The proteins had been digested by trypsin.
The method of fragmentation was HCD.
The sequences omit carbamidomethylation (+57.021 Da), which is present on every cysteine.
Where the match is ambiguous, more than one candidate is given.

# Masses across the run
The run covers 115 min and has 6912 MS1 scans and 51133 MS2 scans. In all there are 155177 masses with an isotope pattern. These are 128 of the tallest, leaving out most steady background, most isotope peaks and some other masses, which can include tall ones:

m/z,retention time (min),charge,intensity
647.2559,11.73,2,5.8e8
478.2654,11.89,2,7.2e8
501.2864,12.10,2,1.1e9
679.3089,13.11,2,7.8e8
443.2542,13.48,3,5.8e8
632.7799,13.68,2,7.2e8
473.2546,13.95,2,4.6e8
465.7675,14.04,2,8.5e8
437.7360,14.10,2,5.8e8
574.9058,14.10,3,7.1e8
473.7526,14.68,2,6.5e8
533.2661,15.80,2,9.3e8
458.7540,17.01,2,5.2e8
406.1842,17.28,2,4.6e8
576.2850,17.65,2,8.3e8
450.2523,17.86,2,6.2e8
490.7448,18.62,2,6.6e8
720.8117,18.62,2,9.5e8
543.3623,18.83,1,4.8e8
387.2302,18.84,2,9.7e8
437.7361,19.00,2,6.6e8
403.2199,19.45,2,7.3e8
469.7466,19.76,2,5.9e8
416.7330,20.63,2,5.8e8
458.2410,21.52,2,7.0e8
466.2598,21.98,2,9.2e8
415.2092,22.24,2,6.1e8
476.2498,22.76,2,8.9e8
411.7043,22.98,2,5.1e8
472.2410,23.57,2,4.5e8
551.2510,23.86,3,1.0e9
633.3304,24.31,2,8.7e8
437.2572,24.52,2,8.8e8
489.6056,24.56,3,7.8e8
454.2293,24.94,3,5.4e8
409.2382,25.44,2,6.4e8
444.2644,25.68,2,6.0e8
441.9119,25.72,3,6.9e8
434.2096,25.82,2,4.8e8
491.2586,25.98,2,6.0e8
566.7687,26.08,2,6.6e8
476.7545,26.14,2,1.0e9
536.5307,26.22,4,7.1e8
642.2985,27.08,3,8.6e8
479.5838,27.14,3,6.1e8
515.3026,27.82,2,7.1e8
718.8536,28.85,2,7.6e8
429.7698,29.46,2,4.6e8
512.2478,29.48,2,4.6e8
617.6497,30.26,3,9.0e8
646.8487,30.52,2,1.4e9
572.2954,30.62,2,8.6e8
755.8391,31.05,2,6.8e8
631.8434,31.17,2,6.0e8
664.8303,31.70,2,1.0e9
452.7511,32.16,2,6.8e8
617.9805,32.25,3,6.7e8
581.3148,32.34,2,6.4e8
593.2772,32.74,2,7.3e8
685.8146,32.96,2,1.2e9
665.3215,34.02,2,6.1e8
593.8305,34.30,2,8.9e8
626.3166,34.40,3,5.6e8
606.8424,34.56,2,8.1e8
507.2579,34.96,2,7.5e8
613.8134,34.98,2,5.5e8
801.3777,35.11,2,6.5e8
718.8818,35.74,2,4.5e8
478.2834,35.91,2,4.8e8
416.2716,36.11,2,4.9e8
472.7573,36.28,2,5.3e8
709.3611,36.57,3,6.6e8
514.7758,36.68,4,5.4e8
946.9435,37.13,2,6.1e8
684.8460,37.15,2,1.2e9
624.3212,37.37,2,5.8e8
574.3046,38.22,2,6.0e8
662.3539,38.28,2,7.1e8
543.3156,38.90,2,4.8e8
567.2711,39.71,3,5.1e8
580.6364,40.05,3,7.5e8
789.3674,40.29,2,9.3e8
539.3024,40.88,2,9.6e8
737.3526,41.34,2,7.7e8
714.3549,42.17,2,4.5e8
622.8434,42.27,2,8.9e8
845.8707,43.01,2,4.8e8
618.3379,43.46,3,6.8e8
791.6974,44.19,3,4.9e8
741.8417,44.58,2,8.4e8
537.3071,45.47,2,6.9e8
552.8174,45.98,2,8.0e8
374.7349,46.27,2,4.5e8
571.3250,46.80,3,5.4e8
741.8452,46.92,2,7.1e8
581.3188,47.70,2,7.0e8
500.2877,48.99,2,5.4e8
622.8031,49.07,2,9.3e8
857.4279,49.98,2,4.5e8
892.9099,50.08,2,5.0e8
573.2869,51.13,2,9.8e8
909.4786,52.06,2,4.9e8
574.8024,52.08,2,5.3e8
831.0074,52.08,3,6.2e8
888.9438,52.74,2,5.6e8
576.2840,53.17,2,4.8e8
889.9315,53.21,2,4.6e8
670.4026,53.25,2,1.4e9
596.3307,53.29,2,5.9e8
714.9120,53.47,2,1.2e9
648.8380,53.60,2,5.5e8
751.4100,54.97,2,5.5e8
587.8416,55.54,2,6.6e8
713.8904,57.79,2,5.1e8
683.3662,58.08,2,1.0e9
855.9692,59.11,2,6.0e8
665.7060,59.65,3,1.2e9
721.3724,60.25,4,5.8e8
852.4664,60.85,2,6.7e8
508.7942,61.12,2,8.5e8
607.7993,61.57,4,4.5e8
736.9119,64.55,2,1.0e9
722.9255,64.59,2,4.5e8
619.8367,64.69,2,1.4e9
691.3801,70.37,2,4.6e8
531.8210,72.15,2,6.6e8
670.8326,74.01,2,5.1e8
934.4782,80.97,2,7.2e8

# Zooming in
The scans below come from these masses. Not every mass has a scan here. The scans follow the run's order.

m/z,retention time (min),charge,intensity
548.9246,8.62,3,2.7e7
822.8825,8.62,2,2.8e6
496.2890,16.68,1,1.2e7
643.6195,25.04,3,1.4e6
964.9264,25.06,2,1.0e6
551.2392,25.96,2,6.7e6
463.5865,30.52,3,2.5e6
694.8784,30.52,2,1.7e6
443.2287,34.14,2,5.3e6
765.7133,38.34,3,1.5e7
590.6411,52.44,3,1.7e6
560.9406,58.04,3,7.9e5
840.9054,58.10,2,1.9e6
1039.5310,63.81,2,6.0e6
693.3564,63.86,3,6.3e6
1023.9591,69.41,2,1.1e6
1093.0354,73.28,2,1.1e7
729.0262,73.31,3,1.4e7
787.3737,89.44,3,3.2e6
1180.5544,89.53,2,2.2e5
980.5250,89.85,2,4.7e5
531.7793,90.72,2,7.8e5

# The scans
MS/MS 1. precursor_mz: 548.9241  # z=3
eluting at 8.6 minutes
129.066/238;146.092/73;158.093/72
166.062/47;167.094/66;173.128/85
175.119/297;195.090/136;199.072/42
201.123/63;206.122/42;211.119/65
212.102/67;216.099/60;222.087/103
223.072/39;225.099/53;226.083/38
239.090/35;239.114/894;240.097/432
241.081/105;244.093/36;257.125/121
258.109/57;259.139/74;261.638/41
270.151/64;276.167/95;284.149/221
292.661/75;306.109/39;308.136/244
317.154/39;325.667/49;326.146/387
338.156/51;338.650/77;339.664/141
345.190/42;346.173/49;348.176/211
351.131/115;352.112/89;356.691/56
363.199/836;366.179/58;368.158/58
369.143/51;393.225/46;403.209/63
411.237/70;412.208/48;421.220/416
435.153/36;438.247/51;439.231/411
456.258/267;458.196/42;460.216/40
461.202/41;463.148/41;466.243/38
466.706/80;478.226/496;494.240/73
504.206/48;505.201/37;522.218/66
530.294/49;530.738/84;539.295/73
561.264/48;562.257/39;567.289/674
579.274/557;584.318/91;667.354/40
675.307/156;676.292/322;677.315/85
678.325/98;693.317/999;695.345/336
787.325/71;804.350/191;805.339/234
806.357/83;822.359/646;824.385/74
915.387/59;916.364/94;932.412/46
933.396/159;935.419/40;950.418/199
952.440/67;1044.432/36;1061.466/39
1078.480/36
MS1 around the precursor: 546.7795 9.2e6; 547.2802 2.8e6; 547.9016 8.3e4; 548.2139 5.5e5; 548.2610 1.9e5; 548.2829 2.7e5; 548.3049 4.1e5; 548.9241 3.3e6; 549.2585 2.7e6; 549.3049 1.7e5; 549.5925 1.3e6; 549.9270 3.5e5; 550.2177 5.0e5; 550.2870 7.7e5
Sequences that fit:
#1 THSLQQQENTDSTR (confidence 99%)
What each peak is: [(175.119, "y1"), (276.167, "y2"), (363.199, "y3"), (478.226, "y4"), (579.274, "y5"), (693.317, "y6"), (822.359, "y7"), (950.418, "y8"), (1078.480, "y9"), (239.114, "b2"), (326.146, "b3"), (439.231, "b4"), (567.289, "b5"), (284.149, "b5 2+"), (695.345, "b6"), (348.176, "b6 2+"), (412.208, "b7 2+"), (158.093, "y1-NH3"), (259.139, "y2-NH3"), (345.190, "y3-H2O"), (346.173, "y3-NH3"), (460.216, "y4-H2O"), (461.202, "y4-NH3"), (561.264, "y5-H2O"), (675.307, "y6-H2O"), (676.292, "y6-NH3"), (338.156, "y6-H2O 2+"), (338.650, "y6-NH3 2+"), (804.350, "y7-H2O"), (805.339, "y7-NH3"), (932.412, "y8-H2O"), (933.396, "y8-NH3"), (466.706, "y8-H2O 2+"), (530.738, "y9-H2O 2+"), (308.136, "b3-H2O"), (421.220, "b4-H2O"), (678.325, "b6-NH3"), (339.664, "b6-NH3 2+"), (935.419, "b8-NH3"), (211.119, "a2"), (411.237, "a4"), (539.295, "a5"), (667.354, "a6"), (173.128, "internal SL-CO"), (201.123, "internal SL"), (216.099, "internal NT"), (225.099, "internal HS"), (226.083, "internal EN-H2O"), (240.097, "internal QE-H2O"), (244.093, "internal EN"), (257.125, "internal QQ"), (258.109, "internal QE"), (466.243, "internal HSLQ")]

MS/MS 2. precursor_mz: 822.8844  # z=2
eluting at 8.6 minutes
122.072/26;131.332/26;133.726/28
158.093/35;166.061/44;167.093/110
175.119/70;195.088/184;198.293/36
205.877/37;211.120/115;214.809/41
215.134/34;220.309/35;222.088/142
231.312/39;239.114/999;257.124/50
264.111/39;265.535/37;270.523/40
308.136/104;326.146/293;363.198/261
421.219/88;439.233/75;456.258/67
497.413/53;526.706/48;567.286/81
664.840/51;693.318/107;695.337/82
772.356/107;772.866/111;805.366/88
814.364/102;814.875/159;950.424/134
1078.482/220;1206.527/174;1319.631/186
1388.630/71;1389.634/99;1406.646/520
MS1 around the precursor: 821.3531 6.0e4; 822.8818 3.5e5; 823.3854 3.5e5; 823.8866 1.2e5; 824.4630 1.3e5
Same neutral mass as scan 1, in a different charge state and at about the same time. Recurring here: scan 1's b4, b5, b6, y1, y3, y6, y8 and y9.
Sequences that fit:
#1 THSLQQQENTDSTR (confidence 99%)
What each peak is: [(175.119, "y1"), (363.198, "y3"), (693.318, "y6"), (950.424, "y8"), (1078.482, "y9"), (1206.527, "y10"), (1319.631, "y11"), (1406.646, "y12"), (772.356, "y13 2+"), (239.114, "b2"), (326.146, "b3"), (439.233, "b4"), (567.286, "b5"), (695.337, "b6"), (158.093, "y1-NH3"), (1388.630, "y12-H2O"), (1389.634, "y12-NH3"), (308.136, "b3-H2O"), (421.219, "b4-H2O"), (211.120, "a2"), (814.364, "precursor-NH3 2+"), (257.124, "internal QQ")]

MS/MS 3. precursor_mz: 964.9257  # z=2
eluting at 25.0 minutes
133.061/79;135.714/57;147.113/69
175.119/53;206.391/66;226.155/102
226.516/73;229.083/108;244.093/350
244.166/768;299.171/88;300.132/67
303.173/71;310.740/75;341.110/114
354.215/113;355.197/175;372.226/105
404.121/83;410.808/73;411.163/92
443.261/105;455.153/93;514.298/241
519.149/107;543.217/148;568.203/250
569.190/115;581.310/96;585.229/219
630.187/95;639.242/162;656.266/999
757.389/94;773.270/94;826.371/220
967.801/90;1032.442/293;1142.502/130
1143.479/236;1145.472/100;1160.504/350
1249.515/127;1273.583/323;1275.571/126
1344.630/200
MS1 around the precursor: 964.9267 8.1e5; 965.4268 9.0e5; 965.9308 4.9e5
Sequences that fit:
#1 [Acetyl]-ADQNNAIQCDQDAAQPK (confidence 99%)
What each peak is: [(147.113, "y1"), (244.166, "y2"), (372.226, "y3"), (443.261, "y4"), (514.298, "y5"), (757.389, "y7"), (1032.442, "y9"), (1160.504, "y10"), (1273.583, "y11"), (1344.630, "y12"), (229.083, "b2"), (585.229, "b5"), (656.266, "b6"), (226.155, "y2-H2O"), (354.215, "y3-H2O"), (355.197, "y3-NH3"), (1142.502, "y10-H2O"), (1143.479, "y10-NH3"), (568.203, "b5-NH3"), (639.242, "b6-NH3"), (244.093, "internal DQ"), (299.171, "internal NAI"), (300.132, "internal NNA"), (519.149, "internal CDQD")]

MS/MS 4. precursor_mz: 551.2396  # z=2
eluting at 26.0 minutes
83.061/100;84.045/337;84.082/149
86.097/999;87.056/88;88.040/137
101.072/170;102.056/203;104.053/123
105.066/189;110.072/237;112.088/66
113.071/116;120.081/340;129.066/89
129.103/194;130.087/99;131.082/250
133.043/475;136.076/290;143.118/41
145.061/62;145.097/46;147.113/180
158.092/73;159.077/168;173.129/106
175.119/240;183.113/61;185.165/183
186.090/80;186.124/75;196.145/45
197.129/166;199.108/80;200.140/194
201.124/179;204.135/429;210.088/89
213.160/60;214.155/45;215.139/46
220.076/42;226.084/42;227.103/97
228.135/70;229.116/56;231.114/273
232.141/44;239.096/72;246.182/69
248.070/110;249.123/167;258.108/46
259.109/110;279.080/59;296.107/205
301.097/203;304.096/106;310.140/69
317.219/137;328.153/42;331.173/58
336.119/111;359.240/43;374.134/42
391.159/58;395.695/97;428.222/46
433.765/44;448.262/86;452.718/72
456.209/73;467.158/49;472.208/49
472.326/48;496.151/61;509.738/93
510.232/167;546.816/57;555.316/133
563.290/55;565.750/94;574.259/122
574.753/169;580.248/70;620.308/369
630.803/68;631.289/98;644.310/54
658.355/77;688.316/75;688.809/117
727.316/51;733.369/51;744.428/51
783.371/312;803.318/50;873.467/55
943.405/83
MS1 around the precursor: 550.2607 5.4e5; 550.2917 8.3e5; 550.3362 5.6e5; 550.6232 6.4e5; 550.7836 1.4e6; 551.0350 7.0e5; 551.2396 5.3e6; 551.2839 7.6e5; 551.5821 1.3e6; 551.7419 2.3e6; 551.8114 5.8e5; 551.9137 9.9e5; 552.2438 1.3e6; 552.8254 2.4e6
Sequences that fit:
#1 ASCYGDMIGK (confidence 99%)
What each peak is: [(147.113, "y1"), (204.135, "y2"), (317.219, "y3"), (448.262, "y4"), (563.290, "y5"), (620.308, "y6"), (783.371, "y7"), (943.405, "y8"), (472.208, "y8 2+"), (159.077, "b2"), (129.103, "y1-H2O"), (130.087, "y1-NH3"), (186.124, "y2-H2O"), (301.097, "b3-H2O"), (131.082, "a2"), (304.096, "internal GDM"), (336.119, "internal YGD"), (467.158, "internal YGDM"), (496.151, "internal CYGD"), (84.082, "K-NH3 immonium"), (86.097, "L/I immonium"), (88.040, "D immonium"), (104.053, "M immonium"), (133.043, "C(cam) immonium"), (136.076, "Y immonium")]

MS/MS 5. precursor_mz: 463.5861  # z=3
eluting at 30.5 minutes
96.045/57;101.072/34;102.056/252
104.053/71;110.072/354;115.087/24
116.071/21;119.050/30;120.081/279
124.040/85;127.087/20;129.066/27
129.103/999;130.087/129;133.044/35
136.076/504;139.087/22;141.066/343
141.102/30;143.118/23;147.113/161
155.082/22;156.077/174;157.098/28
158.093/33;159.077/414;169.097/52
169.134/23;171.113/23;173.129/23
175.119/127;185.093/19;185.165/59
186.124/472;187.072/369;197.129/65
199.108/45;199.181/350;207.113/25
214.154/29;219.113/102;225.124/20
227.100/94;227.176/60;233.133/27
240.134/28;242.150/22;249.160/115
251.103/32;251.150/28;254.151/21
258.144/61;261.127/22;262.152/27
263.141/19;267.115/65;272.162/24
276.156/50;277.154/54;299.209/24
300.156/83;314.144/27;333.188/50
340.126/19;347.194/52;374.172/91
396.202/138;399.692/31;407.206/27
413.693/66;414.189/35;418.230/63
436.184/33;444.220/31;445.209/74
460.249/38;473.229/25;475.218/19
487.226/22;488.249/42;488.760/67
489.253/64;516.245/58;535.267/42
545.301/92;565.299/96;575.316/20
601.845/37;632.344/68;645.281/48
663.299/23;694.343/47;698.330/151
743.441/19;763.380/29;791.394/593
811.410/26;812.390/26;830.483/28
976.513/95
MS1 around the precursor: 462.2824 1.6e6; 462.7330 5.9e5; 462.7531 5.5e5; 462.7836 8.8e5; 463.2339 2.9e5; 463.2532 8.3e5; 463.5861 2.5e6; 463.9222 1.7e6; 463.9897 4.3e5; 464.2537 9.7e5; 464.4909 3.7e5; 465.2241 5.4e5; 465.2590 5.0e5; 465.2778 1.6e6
Sequences that fit:
#1 GELIGKPEFAAEK (confidence 99%)
What each peak is: [(147.113, "y1"), (276.156, "y2"), (347.194, "y3"), (418.230, "y4"), (565.299, "y5"), (694.343, "y6"), (791.394, "y7"), (396.202, "y7 2+"), (460.249, "y8 2+"), (976.513, "y9"), (488.760, "y9 2+"), (545.301, "y10 2+"), (601.845, "y11 2+"), (187.072, "b2"), (300.156, "b3"), (129.103, "y1-H2O"), (130.087, "y1-NH3"), (258.144, "y2-H2O"), (159.077, "a2"), (272.162, "a3"), (299.209, "internal IGK"), (374.172, "internal PEF"), (445.209, "internal PEFA"), (516.245, "internal PEFAA"), (102.056, "E immonium"), (120.081, "F immonium")]

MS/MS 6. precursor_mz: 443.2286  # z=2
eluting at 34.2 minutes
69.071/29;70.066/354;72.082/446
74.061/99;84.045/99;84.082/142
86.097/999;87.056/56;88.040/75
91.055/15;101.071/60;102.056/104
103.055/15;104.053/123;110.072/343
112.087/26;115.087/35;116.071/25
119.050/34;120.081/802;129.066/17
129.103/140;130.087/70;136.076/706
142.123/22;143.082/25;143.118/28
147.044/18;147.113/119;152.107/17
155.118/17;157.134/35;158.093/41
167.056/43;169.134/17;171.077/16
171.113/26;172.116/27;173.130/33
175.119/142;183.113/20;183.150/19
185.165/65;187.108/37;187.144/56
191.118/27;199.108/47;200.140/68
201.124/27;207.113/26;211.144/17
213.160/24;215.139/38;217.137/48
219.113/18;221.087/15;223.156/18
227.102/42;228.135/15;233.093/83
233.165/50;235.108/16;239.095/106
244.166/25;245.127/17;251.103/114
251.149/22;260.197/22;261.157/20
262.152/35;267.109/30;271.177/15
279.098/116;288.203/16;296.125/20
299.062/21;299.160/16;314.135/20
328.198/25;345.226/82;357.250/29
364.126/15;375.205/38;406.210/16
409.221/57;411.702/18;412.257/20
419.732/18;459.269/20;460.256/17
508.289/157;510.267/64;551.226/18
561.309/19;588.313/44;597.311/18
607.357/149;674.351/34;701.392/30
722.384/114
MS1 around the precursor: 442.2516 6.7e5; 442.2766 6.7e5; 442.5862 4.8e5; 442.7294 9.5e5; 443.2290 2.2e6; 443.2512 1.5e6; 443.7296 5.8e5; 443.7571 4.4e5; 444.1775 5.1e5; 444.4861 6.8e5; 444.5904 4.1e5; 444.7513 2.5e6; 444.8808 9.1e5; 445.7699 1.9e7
Sequences that fit:
#1 YDVYGLR (confidence 99%)
What each peak is: [(175.119, "y1"), (288.203, "y2"), (345.226, "y3"), (508.289, "y4"), (607.357, "y5"), (722.384, "y6"), (279.098, "b2"), (158.093, "y1-NH3"), (271.177, "y2-NH3"), (328.198, "y3-NH3"), (251.103, "a2"), (72.082, "V immonium"), (86.097, "L/I immonium"), (88.040, "D immonium"), (112.087, "R-NH3 immonium"), (136.076, "Y immonium")]

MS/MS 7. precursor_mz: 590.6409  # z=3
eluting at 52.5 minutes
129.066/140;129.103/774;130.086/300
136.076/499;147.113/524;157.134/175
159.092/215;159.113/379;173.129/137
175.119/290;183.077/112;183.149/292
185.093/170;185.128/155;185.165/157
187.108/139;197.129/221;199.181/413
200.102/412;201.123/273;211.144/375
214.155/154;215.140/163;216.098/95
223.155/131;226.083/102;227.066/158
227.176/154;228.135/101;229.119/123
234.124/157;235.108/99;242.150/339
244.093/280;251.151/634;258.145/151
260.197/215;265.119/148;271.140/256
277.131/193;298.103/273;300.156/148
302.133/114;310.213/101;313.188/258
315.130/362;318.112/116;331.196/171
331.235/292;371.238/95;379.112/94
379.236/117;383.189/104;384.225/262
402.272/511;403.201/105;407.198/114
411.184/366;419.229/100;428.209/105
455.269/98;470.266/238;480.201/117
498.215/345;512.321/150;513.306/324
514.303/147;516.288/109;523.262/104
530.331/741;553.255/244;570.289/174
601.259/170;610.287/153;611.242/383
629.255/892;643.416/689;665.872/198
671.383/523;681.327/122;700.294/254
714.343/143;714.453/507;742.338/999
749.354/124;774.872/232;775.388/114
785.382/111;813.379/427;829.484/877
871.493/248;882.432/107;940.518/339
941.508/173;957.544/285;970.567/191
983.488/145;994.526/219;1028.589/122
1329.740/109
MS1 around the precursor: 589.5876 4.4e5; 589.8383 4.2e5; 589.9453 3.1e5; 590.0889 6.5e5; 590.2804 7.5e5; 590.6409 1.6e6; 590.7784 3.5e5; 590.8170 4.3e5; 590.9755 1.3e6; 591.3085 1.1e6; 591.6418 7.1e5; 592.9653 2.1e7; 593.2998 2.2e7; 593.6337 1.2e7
Sequences that fit:
#1 LHCSMLAQDAIQAALK (confidence 99%)
What each peak is: [(147.113, "y1"), (260.197, "y2"), (331.235, "y3"), (402.272, "y4"), (530.331, "y5"), (643.416, "y6"), (714.453, "y7"), (829.484, "y8"), (957.544, "y9"), (1028.589, "y10"), (251.151, "b2"), (411.184, "b3"), (498.215, "b4"), (629.255, "b5"), (315.130, "b5 2+"), (742.338, "b6"), (813.379, "b7"), (407.198, "b7 2+"), (129.103, "y1-H2O"), (130.086, "y1-NH3"), (513.306, "y5-NH3"), (940.518, "y9-NH3"), (470.266, "y9-H2O 2+"), (480.201, "b4-H2O"), (611.242, "b5-H2O"), (223.155, "a2"), (383.189, "a3"), (601.259, "a5"), (714.343, "a6"), (785.382, "a7"), (157.134, "internal LA-CO"), (185.128, "internal LA"), (200.102, "internal AQ"), (214.155, "internal IQ-CO"), (216.098, "internal QD-CO"), (242.150, "internal IQ"), (244.093, "internal QD"), (271.140, "internal QAA"), (300.156, "internal DAI"), (313.188, "internal LAQ"), (379.112, "internal CSM"), (384.225, "internal AIQA"), (403.201, "internal SMLA")]

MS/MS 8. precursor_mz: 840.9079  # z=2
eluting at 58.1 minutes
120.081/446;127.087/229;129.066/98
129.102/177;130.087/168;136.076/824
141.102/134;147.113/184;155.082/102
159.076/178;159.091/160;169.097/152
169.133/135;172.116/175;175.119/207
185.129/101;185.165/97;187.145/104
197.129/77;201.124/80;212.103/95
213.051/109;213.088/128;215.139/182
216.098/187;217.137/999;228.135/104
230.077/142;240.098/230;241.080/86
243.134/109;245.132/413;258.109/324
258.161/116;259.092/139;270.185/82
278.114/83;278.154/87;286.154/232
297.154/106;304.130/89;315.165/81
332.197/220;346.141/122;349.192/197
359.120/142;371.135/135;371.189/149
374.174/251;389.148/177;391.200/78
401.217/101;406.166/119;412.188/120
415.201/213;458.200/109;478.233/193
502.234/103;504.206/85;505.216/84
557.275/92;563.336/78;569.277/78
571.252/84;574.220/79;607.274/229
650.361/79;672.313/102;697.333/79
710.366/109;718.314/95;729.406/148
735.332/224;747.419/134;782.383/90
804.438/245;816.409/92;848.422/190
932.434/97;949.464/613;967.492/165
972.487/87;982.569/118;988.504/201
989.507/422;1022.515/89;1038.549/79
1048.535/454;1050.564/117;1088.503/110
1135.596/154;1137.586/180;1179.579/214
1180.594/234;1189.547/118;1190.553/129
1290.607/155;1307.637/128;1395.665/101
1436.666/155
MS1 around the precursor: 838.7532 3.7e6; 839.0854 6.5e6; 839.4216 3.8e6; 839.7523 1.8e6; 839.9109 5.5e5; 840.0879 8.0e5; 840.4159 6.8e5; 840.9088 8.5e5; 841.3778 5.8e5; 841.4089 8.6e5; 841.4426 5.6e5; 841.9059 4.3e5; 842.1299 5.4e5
Sequences that fit:
#1 MLEQMVTLQEEAMK (confidence 99%)
What each peak is: [(147.113, "y1"), (278.154, "y2"), (349.192, "y3"), (478.233, "y4"), (607.274, "y5"), (735.332, "y6"), (848.422, "y7"), (949.464, "y8"), (1048.535, "y9"), (1179.579, "y10"), (1307.637, "y11"), (1436.666, "y12"), (245.132, "b2"), (374.174, "b3"), (502.234, "b4"), (129.102, "y1-H2O"), (130.087, "y1-NH3"), (718.314, "y6-NH3"), (932.434, "y8-NH3"), (1290.607, "y11-NH3"), (217.137, "a2"), (389.148, "internal EQM")]

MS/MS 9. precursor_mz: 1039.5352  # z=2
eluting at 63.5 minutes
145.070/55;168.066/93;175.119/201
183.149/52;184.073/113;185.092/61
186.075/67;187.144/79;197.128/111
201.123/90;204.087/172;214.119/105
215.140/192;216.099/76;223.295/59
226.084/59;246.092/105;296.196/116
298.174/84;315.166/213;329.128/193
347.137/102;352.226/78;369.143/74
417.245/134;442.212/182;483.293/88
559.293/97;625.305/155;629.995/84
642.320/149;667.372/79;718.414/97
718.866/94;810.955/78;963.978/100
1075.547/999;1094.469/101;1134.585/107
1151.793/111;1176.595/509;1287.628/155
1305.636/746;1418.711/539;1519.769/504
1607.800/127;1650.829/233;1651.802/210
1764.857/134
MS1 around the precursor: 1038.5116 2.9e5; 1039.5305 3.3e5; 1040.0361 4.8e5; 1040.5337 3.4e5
Sequences that fit:
#1 LTVNMTIETPMETTVLER (confidence 99%)
What each peak is: [(175.119, "y1"), (417.245, "y3"), (718.414, "y6"), (1075.547, "y9"), (1176.595, "y10"), (1305.636, "y11"), (1418.711, "y12"), (1519.769, "y13"), (1764.857, "y15"), (215.140, "b2"), (559.293, "b5"), (1287.628, "y11-H2O"), (197.128, "b2-H2O"), (296.196, "b3-H2O"), (187.144, "a2"), (201.123, "internal TV"), (214.119, "internal VN"), (246.092, "internal NM"), (315.166, "internal TVN"), (329.128, "internal NMT-H2O"), (347.137, "internal NMT")]

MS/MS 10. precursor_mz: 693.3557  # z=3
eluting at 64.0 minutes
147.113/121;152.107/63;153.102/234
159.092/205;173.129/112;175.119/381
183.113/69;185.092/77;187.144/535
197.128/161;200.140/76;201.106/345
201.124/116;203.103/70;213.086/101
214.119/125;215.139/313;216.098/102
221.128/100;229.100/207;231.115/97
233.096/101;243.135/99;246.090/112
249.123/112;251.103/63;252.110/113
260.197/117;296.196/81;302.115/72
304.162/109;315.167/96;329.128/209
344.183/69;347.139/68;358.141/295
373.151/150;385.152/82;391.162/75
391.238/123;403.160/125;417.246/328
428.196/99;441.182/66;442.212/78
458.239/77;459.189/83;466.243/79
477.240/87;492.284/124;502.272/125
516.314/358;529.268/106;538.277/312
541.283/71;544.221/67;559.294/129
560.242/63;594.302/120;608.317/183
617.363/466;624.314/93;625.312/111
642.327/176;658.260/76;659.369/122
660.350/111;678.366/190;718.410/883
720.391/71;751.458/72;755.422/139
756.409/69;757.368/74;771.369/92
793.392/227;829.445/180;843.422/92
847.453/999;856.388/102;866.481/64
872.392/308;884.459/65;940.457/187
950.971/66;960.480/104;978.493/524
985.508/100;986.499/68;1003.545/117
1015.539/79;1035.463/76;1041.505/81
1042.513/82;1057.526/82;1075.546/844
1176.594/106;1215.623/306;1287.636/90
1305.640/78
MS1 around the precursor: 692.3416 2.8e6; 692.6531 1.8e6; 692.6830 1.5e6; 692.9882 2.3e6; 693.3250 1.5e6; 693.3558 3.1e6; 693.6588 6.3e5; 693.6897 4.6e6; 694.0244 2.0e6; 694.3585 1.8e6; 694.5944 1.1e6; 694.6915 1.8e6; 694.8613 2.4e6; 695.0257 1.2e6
Same neutral mass as scan 9, in a different charge state and at about the same time. Recurring here: scan 9's b2, b5, y1, y3, y6, y9, y10 and y11.
Sequences that fit:
#1 LTVNMTIETPMETTVLER (confidence 99%)
What each peak is: [(175.119, "y1"), (304.162, "y2"), (417.246, "y3"), (516.314, "y4"), (617.363, "y5"), (718.410, "y6"), (847.453, "y7"), (978.493, "y8"), (1075.546, "y9"), (538.277, "y9 2+"), (1176.594, "y10"), (1305.640, "y11"), (215.139, "b2"), (559.294, "b5"), (829.445, "y7-H2O"), (960.480, "y8-H2O"), (529.268, "y9-H2O 2+"), (1287.636, "y11-H2O"), (197.128, "b2-H2O"), (296.196, "b3-H2O"), (541.283, "b5-H2O"), (642.327, "b6-H2O"), (884.459, "b8-H2O"), (985.508, "b9-H2O"), (187.144, "a2"), (173.129, "internal TV-CO"), (183.113, "internal TV-H2O"), (185.092, "internal TT-H2O"), (201.106, "internal PM-CO"), (201.124, "internal TV"), (203.103, "internal TT"), (214.119, "internal VN"), (229.100, "internal PM"), (233.096, "internal MT"), (243.135, "internal IE"), (246.090, "internal NM"), (315.167, "internal TVN"), (329.128, "internal NMT-H2O"), (344.183, "internal TIE"), (347.139, "internal NMT"), (358.141, "internal PME"), (459.189, "internal ETPM"), (560.242, "internal PMETT")]
Likely interfering peptide: EFNIADIASQNDQLPDHDLLNHVR, charge 4, m/z 694.34; its peaks: b3 391.162, y6 751.458, y7 866.481, y8 1003.545, y10 1215.623

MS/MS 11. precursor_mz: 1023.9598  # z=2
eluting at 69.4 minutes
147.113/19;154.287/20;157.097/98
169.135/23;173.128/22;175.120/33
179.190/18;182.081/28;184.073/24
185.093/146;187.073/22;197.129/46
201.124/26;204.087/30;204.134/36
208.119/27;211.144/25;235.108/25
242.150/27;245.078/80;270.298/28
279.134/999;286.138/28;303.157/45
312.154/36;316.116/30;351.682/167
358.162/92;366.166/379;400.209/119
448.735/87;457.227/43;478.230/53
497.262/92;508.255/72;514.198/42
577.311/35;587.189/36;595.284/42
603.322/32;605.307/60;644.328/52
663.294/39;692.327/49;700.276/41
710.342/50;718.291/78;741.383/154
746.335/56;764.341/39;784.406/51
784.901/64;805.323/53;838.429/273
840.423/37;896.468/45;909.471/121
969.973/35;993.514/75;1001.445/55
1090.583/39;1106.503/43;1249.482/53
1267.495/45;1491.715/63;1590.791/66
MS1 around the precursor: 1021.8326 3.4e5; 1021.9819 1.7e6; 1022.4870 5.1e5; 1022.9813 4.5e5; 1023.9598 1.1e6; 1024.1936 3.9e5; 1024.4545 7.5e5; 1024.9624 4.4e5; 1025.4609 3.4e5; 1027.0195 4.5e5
Sequences that fit:
#1 EGEFSLTGSDDEITSISPY (confidence 99%)
What each peak is: [(182.081, "y1"), (279.134, "y2"), (366.166, "y3"), (909.471, "y8"), (187.073, "b2"), (316.116, "b3"), (663.294, "b6"), (764.341, "b7"), (1267.495, "b12"), (746.335, "b7-H2O"), (1249.482, "b12-H2O"), (358.162, "internal DEI")]

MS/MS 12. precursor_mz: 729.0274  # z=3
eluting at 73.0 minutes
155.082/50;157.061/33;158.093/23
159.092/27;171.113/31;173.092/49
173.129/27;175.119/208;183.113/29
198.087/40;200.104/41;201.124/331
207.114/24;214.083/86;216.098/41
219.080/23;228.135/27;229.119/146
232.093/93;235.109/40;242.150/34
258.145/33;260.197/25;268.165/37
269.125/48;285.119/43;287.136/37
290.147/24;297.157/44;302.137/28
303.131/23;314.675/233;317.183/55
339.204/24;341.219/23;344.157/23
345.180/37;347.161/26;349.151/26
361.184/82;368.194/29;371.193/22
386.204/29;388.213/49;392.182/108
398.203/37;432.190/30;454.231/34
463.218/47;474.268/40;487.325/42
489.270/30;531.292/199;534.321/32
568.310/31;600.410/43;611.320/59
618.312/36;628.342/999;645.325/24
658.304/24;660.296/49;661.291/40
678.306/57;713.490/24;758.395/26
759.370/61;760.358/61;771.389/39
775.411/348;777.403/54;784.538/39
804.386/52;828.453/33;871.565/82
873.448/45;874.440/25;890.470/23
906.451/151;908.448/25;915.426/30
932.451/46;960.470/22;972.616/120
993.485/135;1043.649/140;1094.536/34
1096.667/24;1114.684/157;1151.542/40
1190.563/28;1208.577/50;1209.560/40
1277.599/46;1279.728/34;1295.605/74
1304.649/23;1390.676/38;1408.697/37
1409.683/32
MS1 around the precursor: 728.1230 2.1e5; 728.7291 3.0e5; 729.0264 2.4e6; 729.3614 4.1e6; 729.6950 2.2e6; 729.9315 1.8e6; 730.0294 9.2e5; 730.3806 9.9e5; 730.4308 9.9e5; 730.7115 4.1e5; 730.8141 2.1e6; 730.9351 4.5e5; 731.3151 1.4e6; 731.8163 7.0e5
Sequences that fit:
#1 DLYANTVLSGGTSMFPGIADR (confidence 99%)
What each peak is: [(175.119, "y1"), (290.147, "y2"), (361.184, "y3"), (474.268, "y4"), (531.292, "y5"), (628.342, "y6"), (314.675, "y6 2+"), (775.411, "y7"), (388.213, "y7 2+"), (906.451, "y8"), (993.485, "y9"), (1094.536, "y10"), (1208.577, "y12"), (1295.605, "y13"), (1408.697, "y14"), (229.119, "b2"), (392.182, "b3"), (463.218, "b4"), (678.306, "b6"), (890.470, "b8"), (158.093, "y1-NH3"), (344.157, "y3-NH3"), (611.320, "y6-NH3"), (1190.563, "y12-H2O"), (1277.599, "y13-H2O"), (1390.676, "y14-H2O"), (660.296, "b6-H2O"), (661.291, "b6-NH3"), (759.370, "b7-H2O"), (760.358, "b7-NH3"), (960.470, "b9-NH3"), (201.124, "a2"), (155.082, "internal PG"), (171.113, "internal GI"), (198.087, "internal NT-H2O"), (207.114, "internal YA-CO"), (216.098, "internal NT"), (219.080, "internal SM"), (235.109, "internal YA"), (242.150, "internal GIA"), (258.145, "internal LSG"), (268.165, "internal PGI"), (269.125, "internal ANT-H2O"), (287.136, "internal ANT"), (303.131, "internal SGGT"), (339.204, "internal PGIA"), (349.151, "internal YAN"), (386.204, "internal ANTV"), (454.231, "internal PGIAD")]

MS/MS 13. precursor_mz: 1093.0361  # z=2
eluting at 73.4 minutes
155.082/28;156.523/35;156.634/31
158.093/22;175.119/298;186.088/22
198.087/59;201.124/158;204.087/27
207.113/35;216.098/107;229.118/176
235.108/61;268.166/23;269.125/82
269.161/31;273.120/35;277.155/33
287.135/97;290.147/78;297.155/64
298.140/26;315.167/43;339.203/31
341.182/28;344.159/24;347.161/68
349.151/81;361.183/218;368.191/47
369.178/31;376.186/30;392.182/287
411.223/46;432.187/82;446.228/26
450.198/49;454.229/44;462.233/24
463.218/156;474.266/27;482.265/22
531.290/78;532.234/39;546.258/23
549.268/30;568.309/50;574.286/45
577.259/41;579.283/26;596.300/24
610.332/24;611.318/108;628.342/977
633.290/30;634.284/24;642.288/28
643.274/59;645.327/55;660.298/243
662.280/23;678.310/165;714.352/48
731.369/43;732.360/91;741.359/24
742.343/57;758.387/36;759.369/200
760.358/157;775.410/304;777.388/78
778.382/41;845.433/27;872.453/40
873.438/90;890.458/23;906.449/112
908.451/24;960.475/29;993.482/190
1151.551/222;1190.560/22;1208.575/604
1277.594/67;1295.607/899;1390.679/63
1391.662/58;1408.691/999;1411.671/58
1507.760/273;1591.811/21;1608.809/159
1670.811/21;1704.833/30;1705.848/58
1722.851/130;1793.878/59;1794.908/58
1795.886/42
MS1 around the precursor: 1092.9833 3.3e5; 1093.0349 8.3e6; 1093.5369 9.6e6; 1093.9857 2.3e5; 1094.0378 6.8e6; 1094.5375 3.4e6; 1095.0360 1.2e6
The same neutral mass as scan 12, in a different charge state and at about the same time. Shared peaks include scan 12's y5, y6, y7, y8, y9, y12, y13 and y14.
Sequences that fit:
#1 DLYANTVLSGGTSMFPGIADR (confidence 99%)
What each peak is: [(175.119, "y1"), (290.147, "y2"), (361.183, "y3"), (474.266, "y4"), (531.290, "y5"), (628.342, "y6"), (775.410, "y7"), (906.449, "y8"), (993.482, "y9"), (1151.551, "y11"), (1208.575, "y12"), (1295.607, "y13"), (1408.691, "y14"), (1507.760, "y15"), (1608.809, "y16"), (1722.851, "y17"), (1793.878, "y18"), (229.118, "b2"), (392.182, "b3"), (463.218, "b4"), (577.259, "b5"), (678.310, "b6"), (890.458, "b8"), (158.093, "y1-NH3"), (273.120, "y2-NH3"), (344.159, "y3-NH3"), (610.332, "y6-H2O"), (611.318, "y6-NH3"), (758.387, "y7-NH3"), (1190.560, "y12-H2O"), (1277.594, "y13-H2O"), (1390.679, "y14-H2O"), (1391.662, "y14-NH3"), (1704.833, "y17-H2O"), (660.298, "b6-H2O"), (759.369, "b7-H2O"), (760.358, "b7-NH3"), (872.453, "b8-H2O"), (873.438, "b8-NH3"), (960.475, "b9-NH3"), (201.124, "a2"), (549.268, "a5"), (155.082, "internal PG"), (186.088, "internal AN"), (198.087, "internal NT-H2O"), (207.113, "internal YA-CO"), (216.098, "internal NT"), (235.108, "internal YA"), (268.166, "internal PGI"), (269.125, "internal ANT-H2O"), (277.155, "internal LY"), (287.135, "internal ANT"), (297.155, "internal NTV-H2O"), (315.167, "internal NTV"), (339.203, "internal PGIA"), (349.151, "internal YAN"), (450.198, "internal YANT"), (454.229, "internal PGIAD"), (462.233, "internal LYAN"), (1705.848, "y17-H2O isotope")]

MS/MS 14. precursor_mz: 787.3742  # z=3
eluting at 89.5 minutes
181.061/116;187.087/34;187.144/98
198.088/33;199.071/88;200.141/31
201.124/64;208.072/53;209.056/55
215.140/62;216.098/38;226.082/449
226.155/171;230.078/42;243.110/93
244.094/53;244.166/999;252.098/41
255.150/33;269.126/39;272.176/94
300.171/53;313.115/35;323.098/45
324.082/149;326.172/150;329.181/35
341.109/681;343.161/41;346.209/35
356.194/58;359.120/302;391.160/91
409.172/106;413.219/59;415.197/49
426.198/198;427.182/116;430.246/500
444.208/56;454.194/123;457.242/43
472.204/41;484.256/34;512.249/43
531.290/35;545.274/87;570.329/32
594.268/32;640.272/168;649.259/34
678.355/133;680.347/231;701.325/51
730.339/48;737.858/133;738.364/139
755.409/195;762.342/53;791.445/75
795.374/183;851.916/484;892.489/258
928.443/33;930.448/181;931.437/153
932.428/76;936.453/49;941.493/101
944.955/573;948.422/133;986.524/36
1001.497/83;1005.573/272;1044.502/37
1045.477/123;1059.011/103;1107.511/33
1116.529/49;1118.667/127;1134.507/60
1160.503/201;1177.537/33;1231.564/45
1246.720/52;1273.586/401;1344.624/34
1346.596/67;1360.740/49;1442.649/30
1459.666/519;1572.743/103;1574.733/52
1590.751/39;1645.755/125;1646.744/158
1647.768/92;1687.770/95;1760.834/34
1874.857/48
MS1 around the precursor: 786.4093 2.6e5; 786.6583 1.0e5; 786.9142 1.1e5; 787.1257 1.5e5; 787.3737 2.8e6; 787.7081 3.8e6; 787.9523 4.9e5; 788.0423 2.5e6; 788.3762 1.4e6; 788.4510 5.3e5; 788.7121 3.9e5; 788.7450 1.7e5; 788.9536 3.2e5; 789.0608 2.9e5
Sequences that fit:
#1 ENDLWLDDFRDWPLDWPK (confidence 99%)
What each peak is: [(244.166, "y2"), (430.246, "y3"), (545.274, "y4"), (755.409, "y6"), (941.493, "y7"), (680.347, "y10 2+"), (737.858, "y11 2+"), (795.374, "y12 2+"), (851.916, "y13 2+"), (944.955, "y14 2+"), (1001.497, "y15 2+"), (1059.011, "y16 2+"), (244.094, "b2"), (359.120, "b3"), (472.204, "b4"), (1107.511, "b17 2+"), (226.155, "y2-H2O"), (413.219, "y3-NH3"), (226.082, "b2-H2O"), (341.109, "b3-H2O"), (454.194, "b4-H2O"), (640.272, "b5-H2O"), (216.098, "a2"), (444.208, "a4"), (230.078, "internal ND"), (272.176, "internal LW-CO"), (300.171, "internal LW"), (326.172, "internal PLD"), (343.161, "internal NDL"), (415.197, "internal DLW"), (512.249, "internal DWPL"), (738.364, "y11 2+ isotope")]

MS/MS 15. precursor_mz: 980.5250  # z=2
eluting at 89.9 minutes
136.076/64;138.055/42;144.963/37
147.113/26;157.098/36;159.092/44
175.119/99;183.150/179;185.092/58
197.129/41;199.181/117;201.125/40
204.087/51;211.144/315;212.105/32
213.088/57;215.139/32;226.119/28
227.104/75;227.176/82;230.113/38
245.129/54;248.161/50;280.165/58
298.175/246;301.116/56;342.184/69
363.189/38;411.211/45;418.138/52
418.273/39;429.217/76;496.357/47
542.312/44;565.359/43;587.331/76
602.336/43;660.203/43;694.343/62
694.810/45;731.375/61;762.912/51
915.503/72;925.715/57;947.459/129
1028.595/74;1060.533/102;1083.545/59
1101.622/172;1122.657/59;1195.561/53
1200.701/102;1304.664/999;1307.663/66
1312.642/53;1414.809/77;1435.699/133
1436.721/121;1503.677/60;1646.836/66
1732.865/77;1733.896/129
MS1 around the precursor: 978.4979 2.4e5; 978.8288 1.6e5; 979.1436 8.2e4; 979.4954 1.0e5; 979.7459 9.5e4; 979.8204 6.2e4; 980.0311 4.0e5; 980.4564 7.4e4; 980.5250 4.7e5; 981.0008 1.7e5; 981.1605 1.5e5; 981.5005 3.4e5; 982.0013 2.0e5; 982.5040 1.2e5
Sequences that fit:
#1 LISPLMPFISEELWQR selected as M+1 (confidence 90%)
What each peak is: [(175.119, "y1"), (602.336, "y4"), (731.375, "y5"), (947.459, "y7"), (1060.533, "y8"), (1304.664, "y10"), (1435.699, "y11"), (1732.865, "y14"), (227.176, "b2"), (199.181, "a2"), (280.165, "internal ISP-H2O"), (298.175, "internal ISP"), (342.184, "internal PLM"), (429.217, "internal SPLM"), (159.092, "W immonium")]

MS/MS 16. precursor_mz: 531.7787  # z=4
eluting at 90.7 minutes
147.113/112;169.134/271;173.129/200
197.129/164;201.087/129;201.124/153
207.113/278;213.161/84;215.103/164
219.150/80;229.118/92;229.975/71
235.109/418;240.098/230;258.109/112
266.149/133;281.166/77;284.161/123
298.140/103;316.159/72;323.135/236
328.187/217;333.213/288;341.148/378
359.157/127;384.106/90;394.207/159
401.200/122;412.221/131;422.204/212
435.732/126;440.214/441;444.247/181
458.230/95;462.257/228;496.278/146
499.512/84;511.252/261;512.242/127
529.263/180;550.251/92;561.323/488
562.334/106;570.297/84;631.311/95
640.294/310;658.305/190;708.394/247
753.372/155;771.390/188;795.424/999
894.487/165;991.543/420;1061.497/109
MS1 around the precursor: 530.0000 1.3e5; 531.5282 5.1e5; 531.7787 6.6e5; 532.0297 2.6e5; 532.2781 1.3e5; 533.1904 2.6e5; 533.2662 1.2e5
Sequences that fit: no confident match

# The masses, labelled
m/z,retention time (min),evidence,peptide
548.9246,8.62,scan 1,THSLQQQENTDSTR
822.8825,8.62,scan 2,THSLQQQENTDSTR
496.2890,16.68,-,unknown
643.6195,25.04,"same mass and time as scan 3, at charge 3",[Acetyl]-ADQNNAIQCDQDAAQPK
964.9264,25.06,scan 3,[Acetyl]-ADQNNAIQCDQDAAQPK
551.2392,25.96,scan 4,ASCYGDMIGK
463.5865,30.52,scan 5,GELIGKPEFAAEK
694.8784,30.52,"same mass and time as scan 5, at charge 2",GELIGKPEFAAEK
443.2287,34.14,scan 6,YDVYGLR
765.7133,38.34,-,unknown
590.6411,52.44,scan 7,LHCSMLAQDAIQAALK
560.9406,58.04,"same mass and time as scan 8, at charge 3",MLEQMVTLQEEAMK
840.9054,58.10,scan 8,MLEQMVTLQEEAMK
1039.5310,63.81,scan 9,LTVNMTIETPMETTVLER
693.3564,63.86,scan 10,LTVNMTIETPMETTVLER
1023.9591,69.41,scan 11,EGEFSLTGSDDEITSISPY
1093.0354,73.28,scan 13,DLYANTVLSGGTSMFPGIADR
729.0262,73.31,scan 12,DLYANTVLSGGTSMFPGIADR
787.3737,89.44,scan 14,ENDLWLDDFRDWPLDWPK
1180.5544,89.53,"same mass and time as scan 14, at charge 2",ENDLWLDDFRDWPLDWPK
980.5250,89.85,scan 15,LISPLMPFISEELWQR selected as M+1
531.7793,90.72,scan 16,unknown